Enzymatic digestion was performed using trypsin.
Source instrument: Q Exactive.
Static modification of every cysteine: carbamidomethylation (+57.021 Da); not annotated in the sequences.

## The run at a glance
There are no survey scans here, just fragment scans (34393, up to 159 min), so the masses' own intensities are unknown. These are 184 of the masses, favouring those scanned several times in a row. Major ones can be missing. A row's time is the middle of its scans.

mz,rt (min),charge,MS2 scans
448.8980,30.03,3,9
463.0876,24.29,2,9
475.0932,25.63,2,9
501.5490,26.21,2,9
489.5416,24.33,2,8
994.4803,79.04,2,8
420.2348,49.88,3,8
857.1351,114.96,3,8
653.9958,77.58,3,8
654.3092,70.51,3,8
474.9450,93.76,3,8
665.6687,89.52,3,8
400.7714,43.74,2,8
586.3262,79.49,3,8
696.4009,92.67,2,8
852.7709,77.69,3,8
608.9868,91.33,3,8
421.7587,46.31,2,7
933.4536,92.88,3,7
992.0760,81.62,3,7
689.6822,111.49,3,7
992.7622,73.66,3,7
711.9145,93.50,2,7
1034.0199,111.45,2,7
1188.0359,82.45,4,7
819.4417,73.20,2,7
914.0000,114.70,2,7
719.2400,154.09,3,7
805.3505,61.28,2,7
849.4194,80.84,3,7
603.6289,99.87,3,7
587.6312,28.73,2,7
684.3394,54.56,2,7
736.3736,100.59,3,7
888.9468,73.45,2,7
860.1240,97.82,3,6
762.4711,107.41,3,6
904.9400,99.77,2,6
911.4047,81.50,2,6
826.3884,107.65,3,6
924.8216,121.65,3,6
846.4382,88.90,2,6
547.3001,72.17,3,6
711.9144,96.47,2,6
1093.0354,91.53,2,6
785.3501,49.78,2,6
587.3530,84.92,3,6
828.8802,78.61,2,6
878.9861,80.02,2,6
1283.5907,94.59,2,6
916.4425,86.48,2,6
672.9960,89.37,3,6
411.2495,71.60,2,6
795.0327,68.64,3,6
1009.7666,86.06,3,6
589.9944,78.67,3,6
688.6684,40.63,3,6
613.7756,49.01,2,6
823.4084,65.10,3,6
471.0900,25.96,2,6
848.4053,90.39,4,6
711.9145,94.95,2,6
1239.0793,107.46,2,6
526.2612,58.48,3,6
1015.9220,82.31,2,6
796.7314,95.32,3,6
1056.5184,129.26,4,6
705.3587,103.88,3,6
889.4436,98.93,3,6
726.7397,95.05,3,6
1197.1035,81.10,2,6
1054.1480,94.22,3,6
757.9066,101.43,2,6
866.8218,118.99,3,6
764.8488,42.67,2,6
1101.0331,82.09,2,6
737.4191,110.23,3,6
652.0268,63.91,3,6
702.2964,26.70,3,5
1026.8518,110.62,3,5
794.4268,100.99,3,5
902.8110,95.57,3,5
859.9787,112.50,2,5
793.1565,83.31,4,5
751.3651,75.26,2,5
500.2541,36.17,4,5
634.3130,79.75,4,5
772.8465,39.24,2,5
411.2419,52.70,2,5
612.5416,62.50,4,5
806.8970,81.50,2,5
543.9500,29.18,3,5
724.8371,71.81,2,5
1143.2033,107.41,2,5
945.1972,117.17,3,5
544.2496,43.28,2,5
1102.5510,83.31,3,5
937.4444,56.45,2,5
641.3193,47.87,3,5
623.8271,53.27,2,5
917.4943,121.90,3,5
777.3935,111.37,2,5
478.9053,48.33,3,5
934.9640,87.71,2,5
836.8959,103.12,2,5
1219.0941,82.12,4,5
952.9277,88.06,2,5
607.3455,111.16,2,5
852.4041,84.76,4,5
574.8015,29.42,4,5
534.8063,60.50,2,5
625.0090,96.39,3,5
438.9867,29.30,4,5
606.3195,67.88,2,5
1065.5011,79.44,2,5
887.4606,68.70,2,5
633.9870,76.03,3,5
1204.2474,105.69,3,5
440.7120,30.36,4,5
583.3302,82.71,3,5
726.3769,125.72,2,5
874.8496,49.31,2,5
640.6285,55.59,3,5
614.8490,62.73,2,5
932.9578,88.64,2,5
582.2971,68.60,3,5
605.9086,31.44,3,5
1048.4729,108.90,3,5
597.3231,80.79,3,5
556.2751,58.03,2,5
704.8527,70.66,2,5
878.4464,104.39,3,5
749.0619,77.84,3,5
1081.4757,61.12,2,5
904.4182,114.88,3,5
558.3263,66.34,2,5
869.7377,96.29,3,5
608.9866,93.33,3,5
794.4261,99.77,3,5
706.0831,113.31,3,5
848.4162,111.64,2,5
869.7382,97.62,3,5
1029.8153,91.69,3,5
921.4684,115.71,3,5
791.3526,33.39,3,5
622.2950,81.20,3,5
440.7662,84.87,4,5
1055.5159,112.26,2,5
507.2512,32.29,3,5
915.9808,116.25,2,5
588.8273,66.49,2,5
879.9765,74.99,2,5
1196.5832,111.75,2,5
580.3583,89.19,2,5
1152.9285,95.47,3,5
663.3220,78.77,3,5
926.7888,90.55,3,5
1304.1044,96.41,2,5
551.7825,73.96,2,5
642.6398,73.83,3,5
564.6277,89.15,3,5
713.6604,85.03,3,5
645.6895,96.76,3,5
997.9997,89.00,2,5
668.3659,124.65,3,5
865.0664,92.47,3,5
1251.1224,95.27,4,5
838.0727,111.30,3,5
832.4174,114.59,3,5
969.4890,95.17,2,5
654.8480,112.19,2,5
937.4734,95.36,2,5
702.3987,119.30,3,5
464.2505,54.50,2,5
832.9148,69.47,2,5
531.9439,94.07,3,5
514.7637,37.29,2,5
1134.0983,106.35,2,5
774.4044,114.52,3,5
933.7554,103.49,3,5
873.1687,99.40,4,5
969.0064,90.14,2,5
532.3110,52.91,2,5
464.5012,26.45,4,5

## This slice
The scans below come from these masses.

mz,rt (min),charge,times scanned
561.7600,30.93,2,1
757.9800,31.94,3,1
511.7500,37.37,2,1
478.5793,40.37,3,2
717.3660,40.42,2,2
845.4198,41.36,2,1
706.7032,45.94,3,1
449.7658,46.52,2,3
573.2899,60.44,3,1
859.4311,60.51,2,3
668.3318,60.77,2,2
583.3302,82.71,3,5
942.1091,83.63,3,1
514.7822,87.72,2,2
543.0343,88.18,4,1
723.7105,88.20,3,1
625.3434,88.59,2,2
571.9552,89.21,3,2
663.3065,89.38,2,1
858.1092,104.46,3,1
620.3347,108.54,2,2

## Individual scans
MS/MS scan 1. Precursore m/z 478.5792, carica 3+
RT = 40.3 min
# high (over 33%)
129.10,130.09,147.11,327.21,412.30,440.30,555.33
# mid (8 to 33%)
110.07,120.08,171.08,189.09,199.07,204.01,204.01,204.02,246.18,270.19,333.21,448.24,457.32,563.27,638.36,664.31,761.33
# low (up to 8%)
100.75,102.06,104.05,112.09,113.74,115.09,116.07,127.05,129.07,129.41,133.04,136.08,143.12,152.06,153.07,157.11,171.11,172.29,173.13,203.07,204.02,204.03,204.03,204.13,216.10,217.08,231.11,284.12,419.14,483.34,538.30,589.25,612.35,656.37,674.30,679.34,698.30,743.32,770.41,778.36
Leading candidate: RLGLDTNTDDSVK, firm, 99%
Ions assigned: 147.11 = y1; 246.18 = y2; 333.21 = y3; 448.24 = y4; 563.27 = y5; 664.31 = y6; 778.36 = y7; 270.19 = b2; 327.21 = b3; 440.30 = b4; 555.33 = b5; 656.37 = b6; 770.41 = b7; 129.10 = y1-H2O; 130.09 = y1-NH3; 761.33 = y7-NH3; 538.30 = b5-NH3; 638.36 = b6-H2O; 412.30 = a4; 143.12 = internal LG-CO; 171.11 = internal LG; 189.09 = internal DT-CO; 199.07 = internal DT-H2O; 203.07 = internal DS; 216.10 = internal TN; 217.08 = internal DT; 419.14 = internal TDDS; 112.09 = immonium R-NH3

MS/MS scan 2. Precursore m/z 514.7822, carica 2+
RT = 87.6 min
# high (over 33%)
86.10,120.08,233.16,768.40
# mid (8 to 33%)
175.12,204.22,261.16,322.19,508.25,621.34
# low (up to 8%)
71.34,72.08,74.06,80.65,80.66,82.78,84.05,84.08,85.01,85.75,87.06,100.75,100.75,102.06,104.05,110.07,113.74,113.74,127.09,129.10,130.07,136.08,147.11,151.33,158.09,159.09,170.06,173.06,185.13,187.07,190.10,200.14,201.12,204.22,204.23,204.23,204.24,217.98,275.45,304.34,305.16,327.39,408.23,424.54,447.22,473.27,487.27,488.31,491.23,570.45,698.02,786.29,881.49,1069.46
Leading candidate: FIFLGEFR, firm, 99%
Ions assigned: 175.12 = y1; 322.19 = y2; 508.25 = y4; 621.34 = y5; 768.40 = y6; 881.49 = y7; 261.16 = b2; 408.23 = b3; 158.09 = y1-NH3; 305.16 = y2-NH3; 491.23 = y4-NH3; 233.16 = a2; 187.07 = internal GE; 447.22 = internal FLGE; 84.05 = immonium E-H2O; 86.10 = immonium L/I; 102.06 = immonium E; 120.08 = immonium F

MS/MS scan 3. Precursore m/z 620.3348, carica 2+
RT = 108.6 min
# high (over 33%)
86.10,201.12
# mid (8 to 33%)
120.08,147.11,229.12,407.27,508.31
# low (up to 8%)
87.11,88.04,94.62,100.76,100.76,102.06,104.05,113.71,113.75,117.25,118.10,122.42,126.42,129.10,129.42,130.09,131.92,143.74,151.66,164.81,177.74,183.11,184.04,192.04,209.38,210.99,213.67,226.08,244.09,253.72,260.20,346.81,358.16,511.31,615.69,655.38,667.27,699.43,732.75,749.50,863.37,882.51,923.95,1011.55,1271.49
Leading candidate: DLENLFTFLK, firm, 99%
Ions assigned: 147.11 = y1; 260.20 = y2; 407.27 = y3; 508.31 = y4; 655.38 = y5; 882.51 = y7; 1011.55 = y8; 229.12 = b2; 358.16 = b3; 129.10 = y1-H2O; 130.09 = y1-NH3; 88.04 = a1; 201.12 = a2; 226.08 = internal EN-H2O; 244.09 = internal EN; 86.10 = immonium L/I; 102.06 = immonium E; 120.08 = immonium F

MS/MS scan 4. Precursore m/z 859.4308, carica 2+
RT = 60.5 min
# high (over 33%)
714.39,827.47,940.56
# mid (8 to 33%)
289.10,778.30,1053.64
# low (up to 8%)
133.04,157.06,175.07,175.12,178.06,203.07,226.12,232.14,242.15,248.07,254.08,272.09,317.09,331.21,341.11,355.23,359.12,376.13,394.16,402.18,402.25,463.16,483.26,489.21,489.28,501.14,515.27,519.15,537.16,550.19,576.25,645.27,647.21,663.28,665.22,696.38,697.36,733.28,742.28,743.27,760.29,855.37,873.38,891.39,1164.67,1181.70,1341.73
Leading candidate: DSSSCQIIIPQSAVGR, firm, 99%
Ions assigned: 175.12 = y1; 232.14 = y2; 331.21 = y3; 402.25 = y4; 489.28 = y5; 714.39 = y7; 827.47 = y8; 940.56 = y9; 1053.64 = y10; 1181.70 = y11; 1341.73 = y12; 203.07 = b2; 537.16 = b5; 665.22 = b6; 778.30 = b7; 891.39 = b8; 696.38 = y7-H2O; 697.36 = y7-NH3; 1164.67 = y11-NH3; 272.09 = b3-H2O; 359.12 = b4-H2O; 519.15 = b5-H2O; 647.21 = b6-H2O; 760.29 = b7-H2O; 873.38 = b8-H2O; 175.07 = a2; 226.12 = internal PQ; 242.15 = internal QI; 248.07 = internal SC; 289.10 = internal CQ; 355.23 = internal QII; 376.13 = internal SCQ; 402.18 = internal CQI; 463.16 = internal SSCQ; 483.26 = internal PQSAV; 489.21 = internal SCQI; 515.27 = internal CQII; 133.04 = immonium C(cam)

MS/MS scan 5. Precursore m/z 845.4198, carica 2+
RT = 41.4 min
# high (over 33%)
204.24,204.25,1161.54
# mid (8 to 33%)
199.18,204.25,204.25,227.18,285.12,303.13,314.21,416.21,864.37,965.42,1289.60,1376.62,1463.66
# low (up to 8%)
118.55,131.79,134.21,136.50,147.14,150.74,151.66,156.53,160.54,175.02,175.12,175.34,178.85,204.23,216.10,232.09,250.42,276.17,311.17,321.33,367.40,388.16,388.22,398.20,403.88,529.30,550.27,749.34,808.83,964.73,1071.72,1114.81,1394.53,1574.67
Leading candidate: ILSSGAPVTDQSEETR, firm, 99%
Ions assigned: 175.12 = y1; 276.17 = y2; 749.34 = y6; 864.37 = y7; 965.42 = y8; 1161.54 = y10; 1289.60 = y12; 1376.62 = y13; 1463.66 = y14; 227.18 = b2; 314.21 = b3; 529.30 = b6; 199.18 = a2; 216.10 = internal QS; 232.09 = internal SSG; 303.13 = internal SSGA

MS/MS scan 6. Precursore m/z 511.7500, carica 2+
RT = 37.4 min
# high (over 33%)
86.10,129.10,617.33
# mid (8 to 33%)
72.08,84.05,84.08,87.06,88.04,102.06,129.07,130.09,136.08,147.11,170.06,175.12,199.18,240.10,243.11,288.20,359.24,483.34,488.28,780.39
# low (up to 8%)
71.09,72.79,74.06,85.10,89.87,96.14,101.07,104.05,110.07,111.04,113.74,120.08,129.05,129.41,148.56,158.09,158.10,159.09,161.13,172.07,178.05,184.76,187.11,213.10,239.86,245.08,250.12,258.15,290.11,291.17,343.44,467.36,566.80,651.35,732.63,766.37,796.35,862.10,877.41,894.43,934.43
Leading candidate: not identified

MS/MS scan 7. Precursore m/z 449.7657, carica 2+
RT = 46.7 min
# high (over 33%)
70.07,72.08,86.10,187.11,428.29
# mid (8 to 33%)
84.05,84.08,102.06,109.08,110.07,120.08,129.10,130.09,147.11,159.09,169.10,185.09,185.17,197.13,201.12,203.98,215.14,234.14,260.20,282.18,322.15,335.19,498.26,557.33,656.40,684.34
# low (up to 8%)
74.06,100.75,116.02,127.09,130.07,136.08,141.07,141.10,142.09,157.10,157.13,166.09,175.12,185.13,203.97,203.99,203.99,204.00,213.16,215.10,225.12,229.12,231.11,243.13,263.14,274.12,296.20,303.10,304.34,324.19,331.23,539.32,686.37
Leading candidate: ELVEPAIK, good, 95%
Ions assigned: 147.11 = y1; 260.20 = y2; 331.23 = y3; 428.29 = y4; 557.33 = y5; 656.40 = y6; 243.13 = b2; 129.10 = y1-H2O; 130.09 = y1-NH3; 539.32 = y5-H2O; 225.12 = b2-H2O; 324.19 = b3-H2O; 102.06 = a1; 215.14 = a2; 141.10 = internal PA-CO; 157.13 = internal AI-CO; 169.10 = internal PA; 185.13 = internal AI; 185.17 = internal LV-CO; 201.12 = internal VE-CO; 213.16 = internal LV; 229.12 = internal VE; 282.18 = internal PAI; 70.07 = immonium P; 72.08 = immonium V; 84.05 = immonium E-H2O; 84.08 = immonium K-NH3; 86.10 = immonium L/I

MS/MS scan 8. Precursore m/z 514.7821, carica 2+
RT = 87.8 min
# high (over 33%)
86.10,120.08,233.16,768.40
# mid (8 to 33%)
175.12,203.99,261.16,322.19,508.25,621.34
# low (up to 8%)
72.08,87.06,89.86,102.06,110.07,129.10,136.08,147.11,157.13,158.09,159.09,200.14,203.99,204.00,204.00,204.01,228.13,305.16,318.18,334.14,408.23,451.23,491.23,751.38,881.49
The same precursor as scan 2 and at about the same time. Shared peaks include scan 2's b2, b3, y1, y2, y4, y5, y6 and y7.
Leading candidate: FIFLGEFR, firm, 99%
Ions assigned: 175.12 = y1; 322.19 = y2; 451.23 = y3; 508.25 = y4; 621.34 = y5; 768.40 = y6; 881.49 = y7; 261.16 = b2; 408.23 = b3; 158.09 = y1-NH3; 305.16 = y2-NH3; 491.23 = y4-NH3; 751.38 = y6-NH3; 233.16 = a2; 318.18 = internal FLG; 334.14 = internal GEF; 86.10 = immonium L/I; 102.06 = immonium E; 120.08 = immonium F

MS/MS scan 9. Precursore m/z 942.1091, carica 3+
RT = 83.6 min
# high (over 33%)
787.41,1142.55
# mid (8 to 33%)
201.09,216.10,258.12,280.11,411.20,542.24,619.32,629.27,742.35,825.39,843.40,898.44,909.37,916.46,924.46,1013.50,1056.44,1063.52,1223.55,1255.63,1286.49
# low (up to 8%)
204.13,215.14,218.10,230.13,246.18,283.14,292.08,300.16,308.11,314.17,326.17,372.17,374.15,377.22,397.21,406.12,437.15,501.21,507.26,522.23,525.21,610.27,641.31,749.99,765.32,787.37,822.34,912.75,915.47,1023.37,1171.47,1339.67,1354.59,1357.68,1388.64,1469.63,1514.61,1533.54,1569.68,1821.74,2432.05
Leading candidate: AYHEQLTVAEITNMCFEPANQMVK, firm, 99%
Ions assigned: 246.18 = y2; 377.22 = y3; 619.32 = y5; 787.41 = y7; 916.46 = y8; 1063.52 = y9; 1223.55 = y10; 1354.59 = y11; 1569.68 = y13; 372.17 = b3; 501.21 = b4; 629.27 = b5; 742.35 = b6; 843.40 = b7; 1013.50 = b9; 507.26 = b9 2+; 1142.55 = b10; 1255.63 = b11; 898.44 = y8-H2O; 825.39 = b7-H2O; 924.46 = b8-H2O; 201.09 = internal AE; 215.14 = internal LT; 216.10 = internal TN; 280.11 = internal CF-CO; 283.14 = internal PAN; 292.08 = internal MC; 300.16 = internal VAE; 308.11 = internal CF; 314.17 = internal AEI; 374.15 = internal NQM; 406.12 = internal NMC; 411.20 = internal PANQ; 437.15 = internal CFE; 542.24 = internal PANQM; 641.31 = internal PANQMV

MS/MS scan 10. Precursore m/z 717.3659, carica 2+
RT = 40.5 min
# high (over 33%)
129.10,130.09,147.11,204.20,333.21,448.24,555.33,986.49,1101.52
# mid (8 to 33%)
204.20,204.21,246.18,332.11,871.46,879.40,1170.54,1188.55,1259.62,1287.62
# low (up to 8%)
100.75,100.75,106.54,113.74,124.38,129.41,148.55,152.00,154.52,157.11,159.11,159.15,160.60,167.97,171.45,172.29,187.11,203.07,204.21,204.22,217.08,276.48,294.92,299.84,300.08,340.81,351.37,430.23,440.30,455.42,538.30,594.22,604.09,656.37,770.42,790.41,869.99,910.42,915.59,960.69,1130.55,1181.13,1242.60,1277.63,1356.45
Same neutral mass as scan 1, in a different charge state and at about the same time. Recurring here: scan 1's b4, b5, b6, b7, y1, y2, y3 and y4.
Leading candidate: RLGLDTNTDDSVK, firm, 99%
Ions assigned: 147.11 = y1; 246.18 = y2; 333.21 = y3; 448.24 = y4; 879.40 = y8; 1277.63 = y12; 440.30 = b4; 555.33 = b5; 656.37 = b6; 770.42 = b7; 871.46 = b8; 986.49 = b9; 1101.52 = b10; 1188.55 = b11; 1287.62 = b12; 129.10 = y1-H2O; 130.09 = y1-NH3; 430.23 = y4-H2O; 538.30 = b5-NH3; 1170.54 = b11-H2O; 1259.62 = a12; 159.11 = internal SV-CO; 187.11 = internal SV; 203.07 = internal DS; 217.08 = internal DT; 332.11 = internal TDD

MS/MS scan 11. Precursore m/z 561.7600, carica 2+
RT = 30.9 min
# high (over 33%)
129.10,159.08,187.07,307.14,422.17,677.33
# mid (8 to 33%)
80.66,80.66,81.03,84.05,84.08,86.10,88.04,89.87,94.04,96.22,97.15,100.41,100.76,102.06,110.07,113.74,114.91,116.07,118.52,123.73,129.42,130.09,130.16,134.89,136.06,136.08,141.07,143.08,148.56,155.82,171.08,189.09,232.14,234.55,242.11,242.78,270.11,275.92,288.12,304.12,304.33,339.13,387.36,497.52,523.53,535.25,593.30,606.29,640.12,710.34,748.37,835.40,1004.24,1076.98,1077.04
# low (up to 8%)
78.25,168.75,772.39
Leading candidate: DATSAAAIDCK, firm, 99%
Ions assigned: 307.14 = y2; 422.17 = y3; 535.25 = y4; 606.29 = y5; 677.33 = y6; 748.37 = y7; 835.40 = y8; 187.07 = b2; 288.12 = b3; 129.10 = y1-H2O; 130.09 = y1-NH3; 270.11 = b3-H2O; 88.04 = a1; 159.08 = a2; 143.08 = internal AA; 171.08 = internal TS-H2O; 189.09 = internal TS; 84.08 = immonium K-NH3; 86.10 = immonium L/I

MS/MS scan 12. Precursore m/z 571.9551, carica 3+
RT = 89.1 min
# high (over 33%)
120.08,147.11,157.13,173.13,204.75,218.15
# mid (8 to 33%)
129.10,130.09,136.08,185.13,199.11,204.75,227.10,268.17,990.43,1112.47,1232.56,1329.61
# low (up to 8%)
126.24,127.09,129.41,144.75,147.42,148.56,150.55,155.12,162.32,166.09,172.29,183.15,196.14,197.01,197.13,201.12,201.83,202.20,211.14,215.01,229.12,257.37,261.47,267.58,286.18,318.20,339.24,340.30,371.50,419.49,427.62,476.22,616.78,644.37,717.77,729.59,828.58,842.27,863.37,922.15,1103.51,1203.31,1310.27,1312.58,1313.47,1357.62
Leading candidate: unassigned

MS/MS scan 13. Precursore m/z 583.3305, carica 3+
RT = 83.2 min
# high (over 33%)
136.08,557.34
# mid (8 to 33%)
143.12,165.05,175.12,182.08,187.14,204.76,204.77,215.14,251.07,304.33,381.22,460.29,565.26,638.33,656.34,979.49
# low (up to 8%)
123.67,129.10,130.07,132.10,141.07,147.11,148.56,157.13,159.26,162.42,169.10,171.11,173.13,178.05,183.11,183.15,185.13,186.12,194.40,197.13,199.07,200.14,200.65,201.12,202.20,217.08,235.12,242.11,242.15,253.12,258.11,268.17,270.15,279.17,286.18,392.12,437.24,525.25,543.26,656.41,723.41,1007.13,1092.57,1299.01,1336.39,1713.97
Leading candidate: EYLHLPPEIVPATLR, firm, 99%
Ions assigned: 175.12 = y1; 460.29 = y4; 557.34 = y5; 279.17 = y5 2+; 656.41 = y6; 543.26 = b4; 656.34 = b5; 979.49 = b8; 1092.57 = b9; 186.12 = y3-H2O 2+; 525.25 = b4-H2O; 638.33 = b5-H2O; 169.10 = internal PA; 187.14 = internal TL-CO; 197.13 = internal VP; 215.14 = internal TL; 268.17 = internal VPA; 270.15 = internal PAT; 286.18 = internal ATL; 437.24 = internal LPPE; 136.08 = immonium Y

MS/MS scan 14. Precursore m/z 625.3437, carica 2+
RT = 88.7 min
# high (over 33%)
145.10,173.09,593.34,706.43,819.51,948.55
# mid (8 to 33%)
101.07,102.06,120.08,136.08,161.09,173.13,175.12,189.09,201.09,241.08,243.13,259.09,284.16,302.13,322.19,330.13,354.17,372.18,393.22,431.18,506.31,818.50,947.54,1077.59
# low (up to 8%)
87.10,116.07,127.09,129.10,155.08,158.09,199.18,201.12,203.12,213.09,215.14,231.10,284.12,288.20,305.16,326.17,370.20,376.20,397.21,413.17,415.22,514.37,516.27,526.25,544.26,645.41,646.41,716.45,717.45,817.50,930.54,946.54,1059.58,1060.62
Leading candidate: TAEELLSIAFR, firm, 99%
Ions assigned: 175.12 = y1; 322.19 = y2; 393.22 = y3; 506.31 = y4; 593.34 = y5; 706.43 = y6; 819.51 = y7; 948.55 = y8; 1077.59 = y9; 173.09 = b2; 302.13 = b3; 431.18 = b4; 544.26 = b5; 158.09 = y1-NH3; 305.16 = y2-NH3; 376.20 = y3-NH3; 930.54 = y8-H2O; 1059.58 = y9-H2O; 155.08 = b2-H2O; 284.12 = b3-H2O; 413.17 = b4-H2O; 526.25 = b5-H2O; 145.10 = a2; 516.27 = a5; 173.13 = internal LS-CO; 201.09 = internal AE; 201.12 = internal LS; 215.14 = internal EL-CO; 231.10 = internal EE-CO; 241.08 = internal EE-H2O; 243.13 = internal EL; 259.09 = internal EE; 330.13 = internal AEE; 354.17 = internal EEL-H2O; 372.18 = internal EEL; 102.06 = immonium E; 120.08 = immonium F

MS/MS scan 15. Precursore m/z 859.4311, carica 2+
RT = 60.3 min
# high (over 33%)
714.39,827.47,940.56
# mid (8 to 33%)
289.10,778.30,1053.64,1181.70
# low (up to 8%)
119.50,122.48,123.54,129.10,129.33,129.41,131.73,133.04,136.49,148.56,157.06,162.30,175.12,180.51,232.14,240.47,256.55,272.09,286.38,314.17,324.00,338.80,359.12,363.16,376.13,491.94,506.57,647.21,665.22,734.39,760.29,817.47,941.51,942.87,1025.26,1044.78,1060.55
The same precursor as scan 4 and at about the same time. Shared peaks include scan 4's b7, y1, y2, y7, y8, y9, y10 and y11.
Leading candidate: DSSSCQIIIPQSAVGR, good, 90%
Ions assigned: 175.12 = y1; 232.14 = y2; 714.39 = y7; 827.47 = y8; 940.56 = y9; 1053.64 = y10; 1181.70 = y11; 665.22 = b6; 778.30 = b7; 272.09 = b3-H2O; 359.12 = b4-H2O; 647.21 = b6-H2O; 760.29 = b7-H2O; 289.10 = internal CQ; 376.13 = internal SCQ; 133.04 = immonium C(cam)

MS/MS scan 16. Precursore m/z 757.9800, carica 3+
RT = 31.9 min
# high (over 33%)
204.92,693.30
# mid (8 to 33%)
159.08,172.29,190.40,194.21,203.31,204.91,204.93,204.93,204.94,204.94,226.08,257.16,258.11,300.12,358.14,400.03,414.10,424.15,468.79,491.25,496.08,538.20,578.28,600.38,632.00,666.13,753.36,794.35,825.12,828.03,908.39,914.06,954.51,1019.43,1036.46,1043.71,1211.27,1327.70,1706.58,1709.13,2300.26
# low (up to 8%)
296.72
Leading candidate: GTGDEPMETSTEQNTDSSEQK at M+1, good, 90%
Ions assigned: 491.25 = y4; 578.28 = y5; 693.30 = y6; 794.35 = y7; 908.39 = y8; 1036.46 = y9; 159.08 = b2; 257.16 = y2-H2O; 1019.43 = y9-NH3; 358.14 = internal EPM

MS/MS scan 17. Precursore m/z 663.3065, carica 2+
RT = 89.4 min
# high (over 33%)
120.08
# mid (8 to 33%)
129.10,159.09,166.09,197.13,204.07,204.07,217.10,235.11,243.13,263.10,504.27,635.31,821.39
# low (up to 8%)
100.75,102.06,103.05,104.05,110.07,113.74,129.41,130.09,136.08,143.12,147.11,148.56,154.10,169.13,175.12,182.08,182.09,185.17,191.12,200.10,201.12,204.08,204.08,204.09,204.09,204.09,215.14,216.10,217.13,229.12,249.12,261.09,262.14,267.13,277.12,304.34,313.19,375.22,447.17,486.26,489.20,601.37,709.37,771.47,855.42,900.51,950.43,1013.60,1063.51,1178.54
Leading candidate: FDIEWMELDK, firm, 99%
Ions assigned: 147.11 = y1; 262.14 = y2; 375.22 = y3; 504.27 = y4; 635.31 = y5; 821.39 = y6; 950.43 = y7; 1063.51 = y8; 1178.54 = y9; 263.10 = b2; 129.10 = y1-H2O; 130.09 = y1-NH3; 486.26 = y4-H2O; 235.11 = a2; 201.12 = internal DI-CO; 215.14 = internal IE-CO; 229.12 = internal DI; 243.13 = internal IE; 261.09 = internal ME; 447.17 = internal EWM; 489.20 = internal MELD; 102.06 = immonium E; 104.05 = immonium M; 120.08 = immonium F; 159.09 = immonium W
Likely also present: QAILEGLAIELR [z=2] - 175.12 = y1; 200.10 = b2; 313.19 = b3; 601.37 = y5; 771.47 = y7; 900.51 = y8; 1013.60 = y9

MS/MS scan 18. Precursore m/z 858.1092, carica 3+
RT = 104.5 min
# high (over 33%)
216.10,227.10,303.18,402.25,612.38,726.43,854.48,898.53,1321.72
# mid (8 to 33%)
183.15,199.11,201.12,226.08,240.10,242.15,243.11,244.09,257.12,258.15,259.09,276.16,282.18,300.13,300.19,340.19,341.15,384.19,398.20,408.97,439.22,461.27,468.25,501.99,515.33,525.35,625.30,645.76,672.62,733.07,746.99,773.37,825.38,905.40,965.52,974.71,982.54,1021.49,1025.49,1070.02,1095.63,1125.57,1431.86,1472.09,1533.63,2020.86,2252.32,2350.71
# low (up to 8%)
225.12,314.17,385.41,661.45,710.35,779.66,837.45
Leading candidate: SGALSVEEFMSLPELQQNPLVQR, firm, 99%
Ions assigned: 303.18 = y2; 402.25 = y3; 515.33 = y4; 612.38 = y5; 726.43 = y6; 854.48 = y7; 982.54 = y8; 1095.63 = y9; 1321.72 = y11; 216.10 = b3; 773.37 = b8; 837.45 = y7-NH3; 965.52 = y8-NH3; 398.20 = b5-H2O; 199.11 = internal PE-CO; 201.12 = internal LS; 227.10 = internal PE; 242.15 = internal LQ; 243.11 = internal QN; 257.12 = internal QQ; 259.09 = internal EE; 282.18 = internal LSV-H2O; 300.19 = internal LSV; 340.19 = internal LPE; 468.25 = internal PELQ; 710.35 = internal PELQQN

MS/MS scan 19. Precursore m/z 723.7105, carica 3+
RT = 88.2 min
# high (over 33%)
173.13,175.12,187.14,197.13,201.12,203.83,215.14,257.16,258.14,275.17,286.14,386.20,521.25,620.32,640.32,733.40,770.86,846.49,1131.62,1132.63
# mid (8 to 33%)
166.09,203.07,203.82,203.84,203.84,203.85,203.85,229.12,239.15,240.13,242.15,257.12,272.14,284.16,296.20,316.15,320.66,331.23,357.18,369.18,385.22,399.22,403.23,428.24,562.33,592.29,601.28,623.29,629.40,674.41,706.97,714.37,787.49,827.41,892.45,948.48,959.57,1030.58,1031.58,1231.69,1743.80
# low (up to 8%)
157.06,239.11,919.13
Leading candidate: RDRPDISIDDLEDLLQQK, good, 90%
Ions assigned: 275.17 = y2; 403.23 = y3; 629.40 = y5; 272.14 = b2; 428.24 = b3; 640.32 = b5; 320.66 = b5 2+; 592.29 = b10 2+; 770.86 = b13 2+; 827.41 = b14 2+; 257.16 = y2-H2O; 258.14 = y2-NH3; 385.22 = y3-H2O; 386.20 = y3-NH3; 623.29 = b5-NH3
Likely also present: SDIGDILLVGGMTR [z=2] - 175.12 = y1; 203.07 = b2; 316.15 = b3; 521.25 = y5; 601.28 = b6; 620.32 = y6; 714.37 = b7; 733.40 = y7; 846.49 = y8; 959.57 = y9; 1131.62 = y11

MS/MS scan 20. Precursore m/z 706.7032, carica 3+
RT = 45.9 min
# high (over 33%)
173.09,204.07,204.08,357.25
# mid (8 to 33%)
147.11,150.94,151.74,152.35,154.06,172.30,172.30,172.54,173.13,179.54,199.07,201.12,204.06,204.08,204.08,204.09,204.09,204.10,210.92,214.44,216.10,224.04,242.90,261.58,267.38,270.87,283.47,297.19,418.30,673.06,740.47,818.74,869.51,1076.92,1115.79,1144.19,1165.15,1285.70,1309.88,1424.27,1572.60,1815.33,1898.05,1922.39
Leading candidate: no confident match

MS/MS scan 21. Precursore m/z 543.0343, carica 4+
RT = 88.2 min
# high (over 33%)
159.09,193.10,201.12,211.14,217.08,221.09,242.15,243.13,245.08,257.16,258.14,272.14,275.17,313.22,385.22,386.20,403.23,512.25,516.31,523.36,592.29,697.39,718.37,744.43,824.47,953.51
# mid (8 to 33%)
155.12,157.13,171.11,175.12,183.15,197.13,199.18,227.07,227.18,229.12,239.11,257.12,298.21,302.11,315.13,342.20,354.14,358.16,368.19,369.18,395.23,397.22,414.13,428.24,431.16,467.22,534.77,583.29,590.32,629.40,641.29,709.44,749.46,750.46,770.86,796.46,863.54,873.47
The same neutral mass as scan 19, at another charge and at about the same time. Shared peaks include that scan's b2, b3, b10 2+, b13 2+, y2, y3 and y5.
Leading candidate: RDRPDISIDDLEDLLQQK, firm, 99%
Ions assigned: 275.17 = y2; 403.23 = y3; 516.31 = y4; 629.40 = y5; 744.43 = y6; 873.47 = y7; 272.14 = b2; 428.24 = b3; 953.51 = b8; 534.77 = b9 2+; 592.29 = b10 2+; 770.86 = b13 2+; 257.16 = y2-H2O; 258.14 = y2-NH3; 385.22 = y3-H2O; 386.20 = y3-NH3; 583.29 = b10-H2O 2+; 342.20 = internal DLL; 358.16 = internal DLE

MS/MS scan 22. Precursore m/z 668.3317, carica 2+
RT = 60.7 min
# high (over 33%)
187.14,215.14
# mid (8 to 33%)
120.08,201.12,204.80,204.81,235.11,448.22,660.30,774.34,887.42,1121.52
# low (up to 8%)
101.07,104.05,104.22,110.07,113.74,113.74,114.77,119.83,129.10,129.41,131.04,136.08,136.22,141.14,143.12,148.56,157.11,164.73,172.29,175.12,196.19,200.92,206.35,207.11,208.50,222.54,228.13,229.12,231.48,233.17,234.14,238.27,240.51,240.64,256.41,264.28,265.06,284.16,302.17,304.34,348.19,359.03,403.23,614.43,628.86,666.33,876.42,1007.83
Leading candidate: TISFINPDGSER, firm, 99%
Ions assigned: 175.12 = y1; 448.22 = y4; 660.30 = y6; 774.34 = y7; 887.42 = y8; 1121.52 = y10; 215.14 = b2; 302.17 = b3; 157.11 = y1-H2O; 284.16 = b3-H2O; 187.14 = a2; 201.12 = internal IS; 207.11 = internal SF-CO; 228.13 = internal IN; 235.11 = internal SF; 348.19 = internal ISF; 120.08 = immonium F

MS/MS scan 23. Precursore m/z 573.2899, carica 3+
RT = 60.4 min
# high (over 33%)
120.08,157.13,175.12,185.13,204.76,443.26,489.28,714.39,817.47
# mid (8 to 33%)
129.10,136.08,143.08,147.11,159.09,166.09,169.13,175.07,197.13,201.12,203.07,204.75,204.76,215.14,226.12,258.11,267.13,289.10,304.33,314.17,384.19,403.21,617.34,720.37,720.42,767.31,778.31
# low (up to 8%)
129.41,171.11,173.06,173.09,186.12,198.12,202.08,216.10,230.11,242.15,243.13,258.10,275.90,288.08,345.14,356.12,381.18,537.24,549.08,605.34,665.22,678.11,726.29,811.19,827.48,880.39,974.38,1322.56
Same neutral mass as scan 15, in a different charge state and at about the same time. The peaks in common include that scan's b6, b7, y1, y7 and y8.
Leading candidate: DSSSCQIIIPQSAVGR, firm, 99%
Ions assigned: 175.12 = y1; 489.28 = y5; 617.34 = y6; 714.39 = y7; 827.48 = y8; 203.07 = b2; 665.22 = b6; 778.31 = b7; 175.07 = a2; 384.19 = internal PQSA

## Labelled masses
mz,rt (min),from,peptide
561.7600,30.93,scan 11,DATSAAAIDCK
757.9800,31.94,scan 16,GTGDEPMETSTEQNTDSSEQK at M+1
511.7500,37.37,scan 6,no label
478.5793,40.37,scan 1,RLGLDTNTDDSVK
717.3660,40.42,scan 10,RLGLDTNTDDSVK
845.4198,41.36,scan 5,ILSSGAPVTDQSEETR
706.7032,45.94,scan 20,no label
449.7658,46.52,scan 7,ELVEPAIK
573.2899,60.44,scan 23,DSSSCQIIIPQSAVGR
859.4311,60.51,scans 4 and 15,DSSSCQIIIPQSAVGR
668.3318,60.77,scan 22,TISFINPDGSER
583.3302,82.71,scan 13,EYLHLPPEIVPATLR
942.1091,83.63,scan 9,AYHEQLTVAEITNMCFEPANQMVK
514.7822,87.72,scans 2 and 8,FIFLGEFR
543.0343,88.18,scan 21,RDRPDISIDDLEDLLQQK
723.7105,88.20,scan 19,RDRPDISIDDLEDLLQQK
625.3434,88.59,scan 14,TAEELLSIAFR
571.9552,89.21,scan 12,no label
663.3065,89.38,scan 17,FDIEWMELDK
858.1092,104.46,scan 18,SGALSVEEFMSLPELQQNPLVQR
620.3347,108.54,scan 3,DLENLFTFLK